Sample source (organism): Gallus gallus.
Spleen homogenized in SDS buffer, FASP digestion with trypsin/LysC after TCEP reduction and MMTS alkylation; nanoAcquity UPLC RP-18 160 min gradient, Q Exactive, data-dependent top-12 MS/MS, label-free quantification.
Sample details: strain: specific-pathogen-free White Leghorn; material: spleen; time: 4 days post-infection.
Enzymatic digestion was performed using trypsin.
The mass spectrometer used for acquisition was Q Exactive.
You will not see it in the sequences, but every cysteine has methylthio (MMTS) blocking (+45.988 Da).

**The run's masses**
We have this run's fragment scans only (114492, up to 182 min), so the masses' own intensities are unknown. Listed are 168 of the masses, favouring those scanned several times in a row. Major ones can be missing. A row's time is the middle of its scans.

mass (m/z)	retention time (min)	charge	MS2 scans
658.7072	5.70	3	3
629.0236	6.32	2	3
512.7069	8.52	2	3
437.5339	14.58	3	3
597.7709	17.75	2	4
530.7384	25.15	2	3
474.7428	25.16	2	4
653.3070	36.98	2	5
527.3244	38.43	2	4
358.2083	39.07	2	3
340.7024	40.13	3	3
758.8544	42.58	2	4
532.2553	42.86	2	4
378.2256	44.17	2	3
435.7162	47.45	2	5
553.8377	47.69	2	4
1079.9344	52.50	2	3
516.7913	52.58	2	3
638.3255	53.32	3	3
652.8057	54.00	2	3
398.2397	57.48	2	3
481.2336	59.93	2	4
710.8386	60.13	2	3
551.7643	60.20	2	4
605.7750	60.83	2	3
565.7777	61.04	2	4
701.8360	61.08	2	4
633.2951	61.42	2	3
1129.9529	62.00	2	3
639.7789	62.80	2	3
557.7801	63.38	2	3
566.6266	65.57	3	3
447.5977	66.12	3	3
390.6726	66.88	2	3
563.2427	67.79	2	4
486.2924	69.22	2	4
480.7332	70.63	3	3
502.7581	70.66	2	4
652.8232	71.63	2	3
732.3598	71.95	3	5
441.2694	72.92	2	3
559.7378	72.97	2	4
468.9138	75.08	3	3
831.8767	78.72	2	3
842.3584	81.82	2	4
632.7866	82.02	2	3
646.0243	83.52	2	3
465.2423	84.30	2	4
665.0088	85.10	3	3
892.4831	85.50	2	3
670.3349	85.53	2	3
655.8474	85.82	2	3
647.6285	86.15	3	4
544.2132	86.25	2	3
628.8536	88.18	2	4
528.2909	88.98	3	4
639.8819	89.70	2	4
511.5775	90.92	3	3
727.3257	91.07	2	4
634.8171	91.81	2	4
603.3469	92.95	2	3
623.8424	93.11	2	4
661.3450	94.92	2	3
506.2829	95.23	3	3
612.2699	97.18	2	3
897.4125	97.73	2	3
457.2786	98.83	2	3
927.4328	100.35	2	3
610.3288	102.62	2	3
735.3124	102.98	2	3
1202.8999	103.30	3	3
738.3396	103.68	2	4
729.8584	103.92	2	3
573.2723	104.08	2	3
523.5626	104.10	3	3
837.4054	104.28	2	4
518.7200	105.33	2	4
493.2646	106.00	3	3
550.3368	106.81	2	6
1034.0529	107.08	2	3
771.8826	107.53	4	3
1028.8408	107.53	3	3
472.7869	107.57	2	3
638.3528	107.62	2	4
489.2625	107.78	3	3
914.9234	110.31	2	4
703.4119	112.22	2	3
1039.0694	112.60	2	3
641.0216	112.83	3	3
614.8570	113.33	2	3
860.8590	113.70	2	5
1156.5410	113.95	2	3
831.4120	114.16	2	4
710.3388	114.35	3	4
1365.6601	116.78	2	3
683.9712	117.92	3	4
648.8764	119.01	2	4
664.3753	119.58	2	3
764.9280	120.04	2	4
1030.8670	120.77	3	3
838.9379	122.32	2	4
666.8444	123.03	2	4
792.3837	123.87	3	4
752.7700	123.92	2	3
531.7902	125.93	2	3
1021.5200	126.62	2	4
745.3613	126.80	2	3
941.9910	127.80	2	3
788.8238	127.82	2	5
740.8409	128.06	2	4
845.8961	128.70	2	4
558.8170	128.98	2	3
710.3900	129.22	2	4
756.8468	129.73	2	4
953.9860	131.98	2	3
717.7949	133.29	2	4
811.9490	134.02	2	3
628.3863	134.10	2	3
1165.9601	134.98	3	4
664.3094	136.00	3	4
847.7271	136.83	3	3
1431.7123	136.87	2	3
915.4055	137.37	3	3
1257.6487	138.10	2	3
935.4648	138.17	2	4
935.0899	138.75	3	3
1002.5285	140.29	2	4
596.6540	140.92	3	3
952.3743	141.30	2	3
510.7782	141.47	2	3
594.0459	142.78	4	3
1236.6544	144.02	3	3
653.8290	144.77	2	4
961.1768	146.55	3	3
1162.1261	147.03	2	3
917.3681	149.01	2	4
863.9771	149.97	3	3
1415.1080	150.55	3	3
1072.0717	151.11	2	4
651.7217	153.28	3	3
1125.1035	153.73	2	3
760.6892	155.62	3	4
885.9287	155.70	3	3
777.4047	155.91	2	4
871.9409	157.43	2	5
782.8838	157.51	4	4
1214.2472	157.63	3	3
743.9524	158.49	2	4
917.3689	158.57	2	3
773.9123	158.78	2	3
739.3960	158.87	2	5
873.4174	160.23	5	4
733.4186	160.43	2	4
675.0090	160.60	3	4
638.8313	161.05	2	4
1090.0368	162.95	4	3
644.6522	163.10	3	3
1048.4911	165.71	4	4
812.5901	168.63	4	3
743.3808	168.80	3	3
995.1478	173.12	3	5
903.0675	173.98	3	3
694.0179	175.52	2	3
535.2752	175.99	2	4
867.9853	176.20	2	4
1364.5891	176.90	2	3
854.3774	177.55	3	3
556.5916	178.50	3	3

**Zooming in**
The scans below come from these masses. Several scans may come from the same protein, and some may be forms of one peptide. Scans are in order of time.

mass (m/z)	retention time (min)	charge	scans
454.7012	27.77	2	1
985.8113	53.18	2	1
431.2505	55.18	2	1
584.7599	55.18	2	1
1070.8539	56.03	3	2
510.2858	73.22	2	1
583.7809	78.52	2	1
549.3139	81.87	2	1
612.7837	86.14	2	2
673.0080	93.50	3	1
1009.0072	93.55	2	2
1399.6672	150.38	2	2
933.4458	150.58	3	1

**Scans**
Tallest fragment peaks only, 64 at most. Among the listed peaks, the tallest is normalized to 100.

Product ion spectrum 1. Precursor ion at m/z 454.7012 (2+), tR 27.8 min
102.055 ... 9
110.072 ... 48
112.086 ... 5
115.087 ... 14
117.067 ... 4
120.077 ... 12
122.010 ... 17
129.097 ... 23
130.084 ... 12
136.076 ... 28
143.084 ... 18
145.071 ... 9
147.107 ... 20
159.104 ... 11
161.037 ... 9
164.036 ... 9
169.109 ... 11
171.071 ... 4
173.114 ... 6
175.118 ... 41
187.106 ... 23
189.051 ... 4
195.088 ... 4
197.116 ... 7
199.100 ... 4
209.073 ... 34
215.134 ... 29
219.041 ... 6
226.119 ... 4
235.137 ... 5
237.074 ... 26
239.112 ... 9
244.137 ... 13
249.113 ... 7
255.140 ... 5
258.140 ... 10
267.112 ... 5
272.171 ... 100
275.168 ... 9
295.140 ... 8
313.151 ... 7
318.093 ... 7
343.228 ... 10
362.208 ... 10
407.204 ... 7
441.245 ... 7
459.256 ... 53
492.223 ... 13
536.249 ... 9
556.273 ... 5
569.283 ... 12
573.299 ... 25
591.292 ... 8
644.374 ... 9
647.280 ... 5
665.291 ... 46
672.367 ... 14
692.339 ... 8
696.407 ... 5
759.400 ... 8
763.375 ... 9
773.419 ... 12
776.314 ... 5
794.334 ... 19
Shortlist:
- CSVNPSQK - 99%
Interpreted peaks: 122.010 = a1, 275.168 = y2, 318.093 = b3-H2O, 362.208 = y3, 441.245 = y4-H2O, 459.256 = y4, 556.273 = y5-NH3, 573.299 = y5, 672.367 = y6, 759.400 = y7

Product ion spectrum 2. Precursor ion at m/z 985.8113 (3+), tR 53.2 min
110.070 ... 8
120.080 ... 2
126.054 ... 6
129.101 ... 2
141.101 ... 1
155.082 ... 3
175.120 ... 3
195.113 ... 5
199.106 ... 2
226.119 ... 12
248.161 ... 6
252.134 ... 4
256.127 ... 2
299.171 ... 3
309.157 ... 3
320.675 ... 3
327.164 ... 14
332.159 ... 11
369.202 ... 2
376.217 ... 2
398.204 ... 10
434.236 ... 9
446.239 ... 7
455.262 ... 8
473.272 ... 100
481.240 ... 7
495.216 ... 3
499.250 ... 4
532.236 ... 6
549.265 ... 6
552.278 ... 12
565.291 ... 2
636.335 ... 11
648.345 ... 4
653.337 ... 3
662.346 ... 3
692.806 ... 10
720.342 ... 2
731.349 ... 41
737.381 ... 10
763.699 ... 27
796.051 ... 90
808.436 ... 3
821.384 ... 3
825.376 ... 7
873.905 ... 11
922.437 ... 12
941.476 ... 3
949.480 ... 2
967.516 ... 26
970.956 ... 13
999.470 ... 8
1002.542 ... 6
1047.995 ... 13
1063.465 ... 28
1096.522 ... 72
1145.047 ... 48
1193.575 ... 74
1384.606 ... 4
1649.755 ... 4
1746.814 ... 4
Shortlist:
- TAPTGAAPPPPGPPPPPAPSHPSSGADDSATR - 90%
Interpreted peaks: 110.070 = imm H, 155.082 = b2-H2O, 175.120 = y1, 195.113 = internal PP, 199.106 = internal PT, 252.134 = b3-H2O, 256.127 = internal PTG, 327.164 = internal APTG, 398.204 = internal PTGAA, 434.236 = y4, 446.239 = internal PPPPG, 481.240 = b6-H2O, 499.250 = b6, 532.236 = y11++, 549.265 = y5, 552.278 = b7-H2O, 692.806 = y14++, 825.376 = y17++, 873.905 = y18++, 922.437 = y19++, 970.956 = y20++, 999.470 = y21++, 1047.995 = y22++, 1063.465 = y11, 1096.522 = y23++, 1145.047 = y24++, 1193.575 = y25++, 1384.606 = y14, 1649.755 = y17, 1746.814 = y18

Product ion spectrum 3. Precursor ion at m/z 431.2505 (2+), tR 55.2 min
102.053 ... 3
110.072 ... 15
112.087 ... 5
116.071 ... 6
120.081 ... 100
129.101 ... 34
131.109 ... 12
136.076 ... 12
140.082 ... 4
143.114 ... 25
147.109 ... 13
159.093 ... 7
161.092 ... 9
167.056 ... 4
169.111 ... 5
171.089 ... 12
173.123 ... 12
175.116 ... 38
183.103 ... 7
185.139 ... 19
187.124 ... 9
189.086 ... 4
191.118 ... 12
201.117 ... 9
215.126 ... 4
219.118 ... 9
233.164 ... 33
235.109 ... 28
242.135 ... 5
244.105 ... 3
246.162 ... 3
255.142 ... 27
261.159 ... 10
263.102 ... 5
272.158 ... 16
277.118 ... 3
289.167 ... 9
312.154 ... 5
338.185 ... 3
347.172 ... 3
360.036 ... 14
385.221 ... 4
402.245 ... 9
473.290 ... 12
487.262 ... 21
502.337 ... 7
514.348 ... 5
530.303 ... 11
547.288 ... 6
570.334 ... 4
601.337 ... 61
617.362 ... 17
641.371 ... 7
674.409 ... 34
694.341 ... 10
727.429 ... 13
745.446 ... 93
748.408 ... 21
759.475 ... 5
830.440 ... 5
Shortlist:
- LFAQINR - 99%
Interpreted peaks: 112.087 = imm R-NH3, 120.081 = imm F, 175.116 = y1, 233.164 = a2, 261.159 = b2, 347.172 = internal FAQ, 385.221 = y3-NH3, 402.245 = y3, 530.303 = y4, 601.337 = y5, 748.408 = y6

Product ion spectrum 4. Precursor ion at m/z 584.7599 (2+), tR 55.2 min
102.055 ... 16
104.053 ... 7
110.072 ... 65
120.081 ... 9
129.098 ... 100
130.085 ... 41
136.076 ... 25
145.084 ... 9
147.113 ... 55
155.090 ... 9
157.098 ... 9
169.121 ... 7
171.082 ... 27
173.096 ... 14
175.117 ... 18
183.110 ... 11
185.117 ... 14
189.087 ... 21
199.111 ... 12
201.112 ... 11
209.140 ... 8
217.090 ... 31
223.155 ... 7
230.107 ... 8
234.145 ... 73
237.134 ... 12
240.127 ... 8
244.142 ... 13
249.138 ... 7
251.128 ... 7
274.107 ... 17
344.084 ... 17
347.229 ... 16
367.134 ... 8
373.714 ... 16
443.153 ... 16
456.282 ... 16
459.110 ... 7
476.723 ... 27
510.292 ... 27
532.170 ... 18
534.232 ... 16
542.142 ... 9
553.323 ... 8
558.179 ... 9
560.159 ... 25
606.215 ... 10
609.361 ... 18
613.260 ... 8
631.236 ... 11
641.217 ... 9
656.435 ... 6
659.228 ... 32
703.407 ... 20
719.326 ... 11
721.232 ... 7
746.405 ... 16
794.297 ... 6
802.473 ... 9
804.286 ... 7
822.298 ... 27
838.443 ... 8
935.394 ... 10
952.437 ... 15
Shortlist:
- TDGCHVYLSK - 99%
Interpreted peaks: 110.072 = imm H, 130.085 = y1-NH3, 136.076 = imm Y, 147.113 = y1, 189.087 = a2, 209.140 = internal HV-CO, 234.145 = y2, 237.134 = internal HV, 274.107 = b3, 344.084 = internal GCH, 347.229 = y3, 373.714 = y6++, 443.153 = internal GCHV, 459.110 = internal DGCH, 476.723 = y8++, 510.292 = y4, 534.232 = y9++, 560.159 = b5, 609.361 = y5, 631.236 = a6, 641.217 = b6-H2O, 659.228 = b6, 794.297 = a7, 804.286 = b7-H2O, 822.298 = b7, 952.437 = y8

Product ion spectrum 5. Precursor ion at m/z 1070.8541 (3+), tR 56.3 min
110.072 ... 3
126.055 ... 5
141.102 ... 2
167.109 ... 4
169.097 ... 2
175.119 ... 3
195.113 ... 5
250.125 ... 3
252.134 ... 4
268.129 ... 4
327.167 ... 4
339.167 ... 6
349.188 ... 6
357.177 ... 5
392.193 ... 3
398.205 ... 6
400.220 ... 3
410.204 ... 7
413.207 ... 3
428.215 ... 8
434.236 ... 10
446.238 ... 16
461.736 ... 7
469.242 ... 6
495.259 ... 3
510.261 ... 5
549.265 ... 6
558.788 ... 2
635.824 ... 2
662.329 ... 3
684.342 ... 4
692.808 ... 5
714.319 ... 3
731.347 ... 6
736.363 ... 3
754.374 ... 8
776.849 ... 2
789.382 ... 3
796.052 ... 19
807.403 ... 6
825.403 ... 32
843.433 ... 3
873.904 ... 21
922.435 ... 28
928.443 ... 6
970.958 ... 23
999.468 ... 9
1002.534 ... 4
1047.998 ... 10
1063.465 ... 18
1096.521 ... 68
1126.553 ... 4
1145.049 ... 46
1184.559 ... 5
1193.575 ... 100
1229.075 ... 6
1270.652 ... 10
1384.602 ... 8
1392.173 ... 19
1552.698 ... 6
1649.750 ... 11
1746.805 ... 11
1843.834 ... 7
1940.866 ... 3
Against scan 2, the neutral mass is about 255.13 Da heavier. Recurring here: that scan's y18++, y19++, y20++, y21++, y22++, y23++, y24++ and y25++. Shifted by that mass: scan 2's b6 to 754.374 (b9 here).
Shortlist:
- APSTAPTGAAPPPPGPPPPPAPSHPSSGADDSATR - 98%
Interpreted peaks: 110.072 = imm H, 141.102 = a2, 169.097 = b2, 175.119 = y1, 195.113 = internal PP, 252.134 = internal PPG, 327.167 = internal APTG, 339.167 = b4-H2O, 349.188 = internal PPPG, 357.177 = b4, 398.205 = internal PTGAA, 400.220 = a5, 410.204 = b5-H2O, 428.215 = b5, 434.236 = y4, 446.238 = internal PPPPG, 495.259 = internal PTGAAP, 549.265 = y5, 692.808 = y14++, 736.363 = b9-H2O, 754.374 = b9, 776.849 = y16++, 807.403 = b10-H2O, 825.403 = b10, 873.904 = y18++, 922.435 = y19++, 970.958 = y20++, 999.468 = y21++, 1047.998 = y22++, 1063.465 = y11, 1096.521 = y23++, 1145.049 = y24++, 1184.559 = y25-H2O++, 1193.575 = y25++, 1270.652 = b15, 1384.602 = y14, 1392.173 = y30++, 1552.698 = y16, 1649.750 = y17, 1746.805 = y18

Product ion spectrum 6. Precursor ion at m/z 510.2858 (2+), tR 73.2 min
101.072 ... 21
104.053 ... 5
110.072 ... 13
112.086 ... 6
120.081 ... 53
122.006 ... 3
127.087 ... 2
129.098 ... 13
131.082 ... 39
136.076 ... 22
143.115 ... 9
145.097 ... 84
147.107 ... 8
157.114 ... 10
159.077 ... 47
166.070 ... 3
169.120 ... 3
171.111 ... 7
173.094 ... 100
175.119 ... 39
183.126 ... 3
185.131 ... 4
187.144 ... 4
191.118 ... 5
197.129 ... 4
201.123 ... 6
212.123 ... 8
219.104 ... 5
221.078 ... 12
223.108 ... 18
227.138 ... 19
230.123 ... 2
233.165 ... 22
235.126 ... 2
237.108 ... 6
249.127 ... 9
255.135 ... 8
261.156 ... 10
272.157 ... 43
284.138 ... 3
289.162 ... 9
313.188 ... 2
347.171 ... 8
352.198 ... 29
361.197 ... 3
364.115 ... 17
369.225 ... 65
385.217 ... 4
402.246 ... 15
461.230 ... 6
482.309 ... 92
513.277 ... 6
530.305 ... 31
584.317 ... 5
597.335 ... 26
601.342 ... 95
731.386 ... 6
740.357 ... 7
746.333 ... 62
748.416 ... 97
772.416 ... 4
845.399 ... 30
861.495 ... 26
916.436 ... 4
Compared with scan 3, the neutral mass is about 158.07 Da heavier. Shared peaks include scan 3's y1, y3, y4, y5 and y6.
Shortlist:
- SALFAQINR - 99%
Interpreted peaks: 101.072 = imm Q, 112.086 = imm R-NH3, 120.081 = imm F, 131.082 = a2, 159.077 = b2, 175.119 = y1, 289.162 = y2, 313.188 = internal AQI, 347.171 = internal FAQ, 385.217 = y3-NH3, 402.246 = y3, 513.277 = y4-NH3, 530.305 = y4, 584.317 = y5-NH3, 601.342 = y5, 731.386 = y6-NH3, 748.416 = y6, 861.495 = y7
Likely also present: TAVCDIPPR/2 at m/z 509.25, with 173.094 = b2, 369.225 = y3, 482.309 = y4, 597.335 = y5, 746.333 = y6, 845.399 = y7, 916.436 = y8

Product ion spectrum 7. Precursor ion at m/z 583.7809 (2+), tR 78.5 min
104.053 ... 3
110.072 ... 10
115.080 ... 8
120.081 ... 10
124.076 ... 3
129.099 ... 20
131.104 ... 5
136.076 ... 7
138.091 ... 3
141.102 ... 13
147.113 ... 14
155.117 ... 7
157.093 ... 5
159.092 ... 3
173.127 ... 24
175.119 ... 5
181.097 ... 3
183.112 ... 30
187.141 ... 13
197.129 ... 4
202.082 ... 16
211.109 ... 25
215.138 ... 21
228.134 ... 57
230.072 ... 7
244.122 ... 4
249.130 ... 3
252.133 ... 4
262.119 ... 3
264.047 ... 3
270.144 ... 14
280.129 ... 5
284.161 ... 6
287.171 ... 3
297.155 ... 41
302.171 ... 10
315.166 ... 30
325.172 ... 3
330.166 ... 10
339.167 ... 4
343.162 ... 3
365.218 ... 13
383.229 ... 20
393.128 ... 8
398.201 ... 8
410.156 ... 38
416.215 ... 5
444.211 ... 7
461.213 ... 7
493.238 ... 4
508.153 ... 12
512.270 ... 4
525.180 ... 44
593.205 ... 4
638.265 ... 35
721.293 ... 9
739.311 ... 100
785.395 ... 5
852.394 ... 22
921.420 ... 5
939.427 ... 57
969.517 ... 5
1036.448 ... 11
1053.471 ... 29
Shortlist:
- INSITLDNCK - 90%
- INSITIDNCK - 10%
The I/L forms fit the peaks equally well.
Interpreted peaks (first sequence): 147.113 = y1, 197.129 = internal IT-H2O, 202.082 = internal NS, 211.109 = b2-NH3, 215.138 = internal IT, 228.134 = b2, 264.047 = internal NC, 284.161 = internal SIT-H2O, 287.171 = a3, 297.155 = b3-H2O, 302.171 = internal SIT, 315.166 = b3, 330.166 = internal TLD, 343.162 = internal LDN, 393.128 = y3-NH3, 410.156 = y3, 416.215 = internal NSIT, 444.211 = internal TLDN, 461.213 = y8-H2O++, 508.153 = y4-NH3, 512.270 = b5-NH3, 525.180 = y4, 638.265 = y5, 739.311 = y6, 852.394 = y7, 921.420 = y8-H2O, 939.427 = y8, 1036.448 = y9-NH3, 1053.471 = y9

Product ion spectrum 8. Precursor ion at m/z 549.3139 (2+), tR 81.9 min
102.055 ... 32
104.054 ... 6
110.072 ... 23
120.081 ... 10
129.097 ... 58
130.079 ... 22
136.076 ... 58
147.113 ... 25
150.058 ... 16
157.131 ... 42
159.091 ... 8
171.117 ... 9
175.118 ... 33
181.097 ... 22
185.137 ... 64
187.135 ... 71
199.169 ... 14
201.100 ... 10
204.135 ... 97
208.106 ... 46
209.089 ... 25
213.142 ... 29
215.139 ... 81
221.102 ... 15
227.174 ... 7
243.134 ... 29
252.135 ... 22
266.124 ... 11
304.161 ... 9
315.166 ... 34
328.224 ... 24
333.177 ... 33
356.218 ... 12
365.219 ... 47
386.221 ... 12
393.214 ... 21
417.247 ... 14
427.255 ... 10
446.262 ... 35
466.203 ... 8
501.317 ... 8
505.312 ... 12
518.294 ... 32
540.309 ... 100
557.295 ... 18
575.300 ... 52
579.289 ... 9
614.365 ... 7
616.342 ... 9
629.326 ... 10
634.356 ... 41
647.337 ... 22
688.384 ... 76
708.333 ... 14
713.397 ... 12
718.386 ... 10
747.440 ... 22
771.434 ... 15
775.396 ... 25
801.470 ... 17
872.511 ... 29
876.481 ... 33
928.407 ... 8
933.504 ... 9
Shortlist:
- QPALLELEGK - 99%
Interpreted peaks: 102.055 = imm E, 147.113 = y1, 204.135 = y2, 208.106 = b2-H2O, 209.089 = b2-NH3, 215.139 = internal LE-CO, 227.174 = internal LL, 243.134 = internal LE, 315.166 = y3-H2O, 333.177 = y3, 356.218 = internal LLE, 393.214 = b4-NH3, 427.255 = internal ALLE, 446.262 = y4, 505.312 = b5-H2O, 540.309 = prec-H2O++, 557.295 = y5-H2O, 575.300 = y5, 634.356 = b6-H2O, 688.384 = y6, 747.440 = b7-H2O, 801.470 = y7, 872.511 = y8, 876.481 = b8-H2O, 933.504 = b9-H2O
Likely also present: IAGHAEEYGAETLER/3 at m/z 549.27, with 175.118 = y1, 304.161 = y2, 417.247 = y3, 518.294 = y4, 579.289 = b6, 647.337 = y5, 708.333 = b7, 775.396 = y7

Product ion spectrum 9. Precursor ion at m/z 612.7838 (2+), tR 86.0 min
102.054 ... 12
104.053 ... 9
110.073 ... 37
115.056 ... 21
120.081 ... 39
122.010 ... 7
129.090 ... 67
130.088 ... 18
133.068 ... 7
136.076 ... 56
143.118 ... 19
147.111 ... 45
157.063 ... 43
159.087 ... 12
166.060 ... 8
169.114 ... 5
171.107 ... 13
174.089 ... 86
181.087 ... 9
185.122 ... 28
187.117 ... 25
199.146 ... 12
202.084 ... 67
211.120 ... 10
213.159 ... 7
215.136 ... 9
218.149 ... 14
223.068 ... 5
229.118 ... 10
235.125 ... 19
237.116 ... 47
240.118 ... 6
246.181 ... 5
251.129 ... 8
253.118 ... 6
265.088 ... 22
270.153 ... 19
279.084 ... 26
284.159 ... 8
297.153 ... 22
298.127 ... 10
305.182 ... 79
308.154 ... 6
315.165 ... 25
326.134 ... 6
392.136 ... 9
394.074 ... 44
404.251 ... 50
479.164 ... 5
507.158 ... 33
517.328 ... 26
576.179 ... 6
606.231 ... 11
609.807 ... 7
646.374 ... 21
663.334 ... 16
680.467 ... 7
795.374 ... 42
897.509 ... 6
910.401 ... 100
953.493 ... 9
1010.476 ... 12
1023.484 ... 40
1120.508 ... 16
Shortlist:
- NSLDCEIVSAK - 99%
Interpreted peaks: 102.054 = imm E, 130.088 = y1-NH3, 147.111 = y1, 174.089 = a2, 202.084 = b2, 213.159 = internal IV, 218.149 = y2, 229.118 = internal LD, 297.153 = b3-H2O, 305.182 = y3, 315.165 = b3, 394.074 = internal DCE, 404.251 = y4, 507.158 = internal LDCE, 517.328 = y5, 646.374 = y6, 795.374 = y7, 910.401 = y8, 1023.484 = y9

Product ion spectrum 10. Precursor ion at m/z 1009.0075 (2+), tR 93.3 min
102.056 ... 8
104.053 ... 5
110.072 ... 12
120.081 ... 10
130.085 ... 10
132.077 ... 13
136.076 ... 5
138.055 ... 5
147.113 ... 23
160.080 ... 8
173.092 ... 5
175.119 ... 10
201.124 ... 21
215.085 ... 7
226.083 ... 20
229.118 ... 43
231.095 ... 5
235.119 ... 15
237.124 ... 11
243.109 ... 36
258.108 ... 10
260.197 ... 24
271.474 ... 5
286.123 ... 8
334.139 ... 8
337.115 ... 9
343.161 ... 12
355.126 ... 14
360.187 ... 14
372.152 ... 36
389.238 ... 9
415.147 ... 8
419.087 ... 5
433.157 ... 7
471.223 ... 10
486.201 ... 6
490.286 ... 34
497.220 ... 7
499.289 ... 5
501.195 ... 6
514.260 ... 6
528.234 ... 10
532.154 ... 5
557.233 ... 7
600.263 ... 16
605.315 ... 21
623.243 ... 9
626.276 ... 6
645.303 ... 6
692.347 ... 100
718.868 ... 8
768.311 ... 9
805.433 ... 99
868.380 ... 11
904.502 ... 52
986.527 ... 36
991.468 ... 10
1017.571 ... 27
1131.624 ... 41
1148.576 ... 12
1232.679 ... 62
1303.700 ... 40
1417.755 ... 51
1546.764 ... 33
Shortlist:
- VENQENATNLVISDTELK - 99%
Interpreted peaks: 102.056 = imm E, 130.085 = y1-NH3, 147.113 = y1, 173.092 = internal AT, 201.124 = a2, 229.118 = b2, 231.095 = internal TE, 243.109 = internal NQ, 258.108 = internal QE, 260.197 = y2, 343.161 = b3, 372.152 = internal ENQ, 389.238 = y3, 433.157 = internal SDTE, 471.223 = b4, 490.286 = y4, 501.195 = internal ENQE, 600.263 = b5, 605.315 = y5, 692.347 = y6, 768.311 = b7-NH3, 805.433 = y7, 868.380 = b8-H2O, 904.502 = y8, 1017.571 = y9, 1131.624 = y10, 1232.679 = y11, 1303.700 = y12, 1417.755 = y13

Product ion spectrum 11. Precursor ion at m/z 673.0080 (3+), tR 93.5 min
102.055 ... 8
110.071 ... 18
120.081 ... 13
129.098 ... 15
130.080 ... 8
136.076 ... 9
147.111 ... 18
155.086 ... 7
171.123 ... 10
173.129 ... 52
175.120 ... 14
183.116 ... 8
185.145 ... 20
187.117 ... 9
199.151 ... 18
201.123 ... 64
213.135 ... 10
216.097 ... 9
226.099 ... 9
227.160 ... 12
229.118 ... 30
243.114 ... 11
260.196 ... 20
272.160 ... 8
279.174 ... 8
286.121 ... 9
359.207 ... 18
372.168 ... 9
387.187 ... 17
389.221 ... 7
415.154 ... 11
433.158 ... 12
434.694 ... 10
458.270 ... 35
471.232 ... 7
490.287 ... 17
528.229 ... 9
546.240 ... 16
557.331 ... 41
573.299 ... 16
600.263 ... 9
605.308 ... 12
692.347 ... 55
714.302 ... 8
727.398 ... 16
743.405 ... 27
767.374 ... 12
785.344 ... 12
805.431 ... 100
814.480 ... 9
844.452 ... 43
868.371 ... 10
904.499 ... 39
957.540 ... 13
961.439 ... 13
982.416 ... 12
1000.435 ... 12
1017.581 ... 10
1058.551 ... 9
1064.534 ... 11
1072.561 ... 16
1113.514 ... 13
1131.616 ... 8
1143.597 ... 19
Same neutral mass as scan 10, at another charge and at about the same time. Recurring here: that scan's y2, y4, y5, y6, y7, y8, y9 and y10.
Shortlist:
- VENQENATNLVISDTELK - 99%
Interpreted peaks: 102.055 = imm E, 147.111 = y1, 201.123 = a2, 229.118 = b2, 260.196 = y2, 433.158 = internal SDTE, 490.287 = y4, 600.263 = b5, 605.308 = y5, 692.347 = y6, 714.302 = b6, 785.344 = b7, 805.431 = y7, 868.371 = b8-H2O, 904.499 = y8, 982.416 = b9-H2O, 1000.435 = b9, 1017.581 = y9, 1113.514 = b10, 1131.616 = y10

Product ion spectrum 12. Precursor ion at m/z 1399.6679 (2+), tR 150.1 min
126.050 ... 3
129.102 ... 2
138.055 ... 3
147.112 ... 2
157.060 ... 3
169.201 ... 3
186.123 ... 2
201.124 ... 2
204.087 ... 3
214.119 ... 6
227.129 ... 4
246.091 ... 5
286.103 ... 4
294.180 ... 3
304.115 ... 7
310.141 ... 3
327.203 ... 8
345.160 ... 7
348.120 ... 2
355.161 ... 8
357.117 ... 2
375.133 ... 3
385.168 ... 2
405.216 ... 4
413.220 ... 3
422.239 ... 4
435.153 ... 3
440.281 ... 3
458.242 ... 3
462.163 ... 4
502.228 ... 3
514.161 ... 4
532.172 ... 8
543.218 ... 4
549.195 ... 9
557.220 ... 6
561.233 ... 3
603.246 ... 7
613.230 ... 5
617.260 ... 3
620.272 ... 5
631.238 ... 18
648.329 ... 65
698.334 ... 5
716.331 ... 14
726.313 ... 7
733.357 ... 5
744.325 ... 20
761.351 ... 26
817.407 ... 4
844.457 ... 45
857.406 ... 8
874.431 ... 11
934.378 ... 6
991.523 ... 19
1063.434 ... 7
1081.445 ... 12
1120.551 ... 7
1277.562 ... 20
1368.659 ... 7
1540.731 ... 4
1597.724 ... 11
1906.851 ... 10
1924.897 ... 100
Shortlist:
- SSEMNVLIPTEGGDFTEFPVPEQFK - 99%
Interpreted peaks: 129.102 = y1-H2O, 147.112 = y1, 157.060 = b2-H2O, 186.123 = internal NV-CO, 214.119 = internal NV, 246.091 = internal MN, 286.103 = b3-H2O, 294.180 = y2, 304.115 = b3, 327.203 = internal NVL, 345.160 = internal MNV, 348.120 = internal SEM, 355.161 = internal PEQ, 375.133 = internal EMN, 385.168 = internal PTEG, 405.216 = y3-NH3, 422.239 = y3, 435.153 = b4, 458.242 = internal MNVL, 462.163 = internal SEMN, 502.228 = internal PEQF, 532.172 = b5-NH3, 549.195 = b5, 557.220 = internal PTEGGD, 631.238 = b6-NH3, 648.329 = y5, 733.357 = y12-H2O++, 744.325 = b7-NH3, 761.351 = b7, 844.457 = y7, 857.406 = b8-NH3, 874.431 = b8, 991.523 = y8, 1120.551 = y9, 1368.659 = y11, 1540.731 = y13, 1597.724 = y14, 1906.851 = y17-H2O, 1924.897 = y17

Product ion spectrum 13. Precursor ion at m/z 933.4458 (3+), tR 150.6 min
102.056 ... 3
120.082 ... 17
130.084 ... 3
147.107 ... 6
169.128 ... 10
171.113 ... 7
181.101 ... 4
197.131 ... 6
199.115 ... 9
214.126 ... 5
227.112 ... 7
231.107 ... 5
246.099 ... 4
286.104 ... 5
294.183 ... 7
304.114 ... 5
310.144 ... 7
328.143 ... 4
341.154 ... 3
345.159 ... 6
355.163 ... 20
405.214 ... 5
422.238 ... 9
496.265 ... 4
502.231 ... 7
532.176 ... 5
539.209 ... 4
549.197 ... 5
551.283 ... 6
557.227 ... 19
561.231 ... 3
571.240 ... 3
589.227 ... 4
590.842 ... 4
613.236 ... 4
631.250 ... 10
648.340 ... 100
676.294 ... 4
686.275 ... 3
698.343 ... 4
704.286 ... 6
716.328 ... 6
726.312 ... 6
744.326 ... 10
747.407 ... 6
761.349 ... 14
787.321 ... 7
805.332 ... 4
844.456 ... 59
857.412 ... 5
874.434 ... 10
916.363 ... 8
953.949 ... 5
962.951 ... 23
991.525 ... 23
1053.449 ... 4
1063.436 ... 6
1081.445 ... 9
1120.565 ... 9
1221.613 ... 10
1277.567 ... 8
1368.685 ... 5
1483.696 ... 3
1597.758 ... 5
Same neutral mass as scan 12, in a different charge state and at about the same time. Shared peaks include scan 12's y2, y3, y5, y7, y8, y9, y11 and y14.
Shortlist:
- SSEMNVLIPTEGGDFTEFPVPEQFK - 99%
Interpreted peaks: 102.056 = imm E, 120.082 = imm F, 130.084 = y1-NH3, 286.104 = b3-H2O, 294.183 = y2, 304.114 = b3, 345.159 = internal MNV, 355.163 = internal PEQ, 405.214 = y3-NH3, 422.238 = y3, 496.265 = y8++, 502.231 = internal PEQF, 532.176 = b5-NH3, 549.197 = b5, 551.283 = y4, 648.340 = y5, 744.326 = b7-NH3, 747.407 = y6, 761.349 = b7, 844.456 = y7, 857.412 = b8-NH3, 874.434 = b8, 953.949 = y17-H2O++, 962.951 = y17++, 991.525 = y8, 1120.565 = y9, 1221.613 = y10, 1368.685 = y11, 1483.696 = y12, 1597.758 = y14

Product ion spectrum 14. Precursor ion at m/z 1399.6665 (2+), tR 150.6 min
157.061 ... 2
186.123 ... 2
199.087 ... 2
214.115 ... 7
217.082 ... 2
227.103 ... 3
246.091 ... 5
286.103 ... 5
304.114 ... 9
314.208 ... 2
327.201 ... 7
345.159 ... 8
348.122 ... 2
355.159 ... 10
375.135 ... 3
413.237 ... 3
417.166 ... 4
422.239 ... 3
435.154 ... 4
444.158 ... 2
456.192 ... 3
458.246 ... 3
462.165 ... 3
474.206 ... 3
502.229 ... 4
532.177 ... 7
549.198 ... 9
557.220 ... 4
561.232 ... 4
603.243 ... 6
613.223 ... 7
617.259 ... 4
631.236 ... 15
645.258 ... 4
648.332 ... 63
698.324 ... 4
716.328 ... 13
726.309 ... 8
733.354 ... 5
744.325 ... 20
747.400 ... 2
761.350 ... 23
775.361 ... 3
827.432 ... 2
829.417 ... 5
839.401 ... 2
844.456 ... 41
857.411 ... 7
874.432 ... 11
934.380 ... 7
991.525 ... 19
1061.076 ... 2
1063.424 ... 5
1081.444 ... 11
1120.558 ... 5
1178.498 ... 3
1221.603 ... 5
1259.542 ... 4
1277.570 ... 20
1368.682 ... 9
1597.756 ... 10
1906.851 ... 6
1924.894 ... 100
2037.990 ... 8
Same precursor as scan 12. The peaks in common include scan 12's y3, y5, y7, y8, y9, y11, y14 and y17.
Shortlist:
- SSEMNVLIPTEGGDFTEFPVPEQFK - 99%
Interpreted peaks: 157.061 = b2-H2O, 217.082 = internal SE, 227.103 = internal PE, 246.091 = internal MN, 286.103 = b3-H2O, 304.114 = b3, 327.201 = internal NVL, 345.159 = internal MNV, 348.122 = internal SEM, 355.159 = internal PEQ, 375.135 = internal EMN, 422.239 = y3, 435.154 = b4, 458.246 = internal MNVL, 462.165 = internal SEMN, 502.229 = internal PEQF, 532.177 = b5-NH3, 549.198 = b5, 557.220 = internal PTEGGD, 631.236 = b6-NH3, 648.332 = y5, 733.354 = y12-H2O++, 744.325 = b7-NH3, 747.400 = y6, 761.350 = b7, 827.432 = y7-NH3, 844.456 = y7, 857.411 = b8-NH3, 874.432 = b8, 991.525 = y8, 1120.558 = y9, 1221.603 = y10, 1368.682 = y11, 1597.756 = y14, 1924.894 = y17, 2037.990 = y18

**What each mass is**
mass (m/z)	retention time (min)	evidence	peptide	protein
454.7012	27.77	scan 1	CSVNPSQK	CAP1
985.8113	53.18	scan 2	TAPTGAAPPPPGPPPPPAPSHPSSGADDSATR	CAP1
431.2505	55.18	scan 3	LFAQINR	CAP1
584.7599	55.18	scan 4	TDGCHVYLSK	CAP1
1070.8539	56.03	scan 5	APSTAPTGAAPPPPGPPPPPAPSHPSSGADDSATR	CAP1
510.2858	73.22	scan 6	SALFAQINR	CAP1
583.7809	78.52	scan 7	INSITLDNCK	CAP1
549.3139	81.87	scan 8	QPALLELEGK	CAP1
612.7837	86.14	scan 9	NSLDCEIVSAK	CAP1
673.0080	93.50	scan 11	VENQENATNLVISDTELK	CAP1
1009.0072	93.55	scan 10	VENQENATNLVISDTELK	CAP1
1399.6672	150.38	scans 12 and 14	SSEMNVLIPTEGGDFTEFPVPEQFK	CAP1
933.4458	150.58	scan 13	SSEMNVLIPTEGGDFTEFPVPEQFK	CAP1

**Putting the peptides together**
- Scans 1, 2, 3, 4, 5, 6, 7, 8, 9, 10, 11, 12, 13 and 14: 11 peptides of Adenylyl cyclase-associated protein (CAP1, A0A1D5Q032). These scans cover residues 213-256, 300-307, 312-321, 325-342, 361-370 and 407-452 of its 469 residues.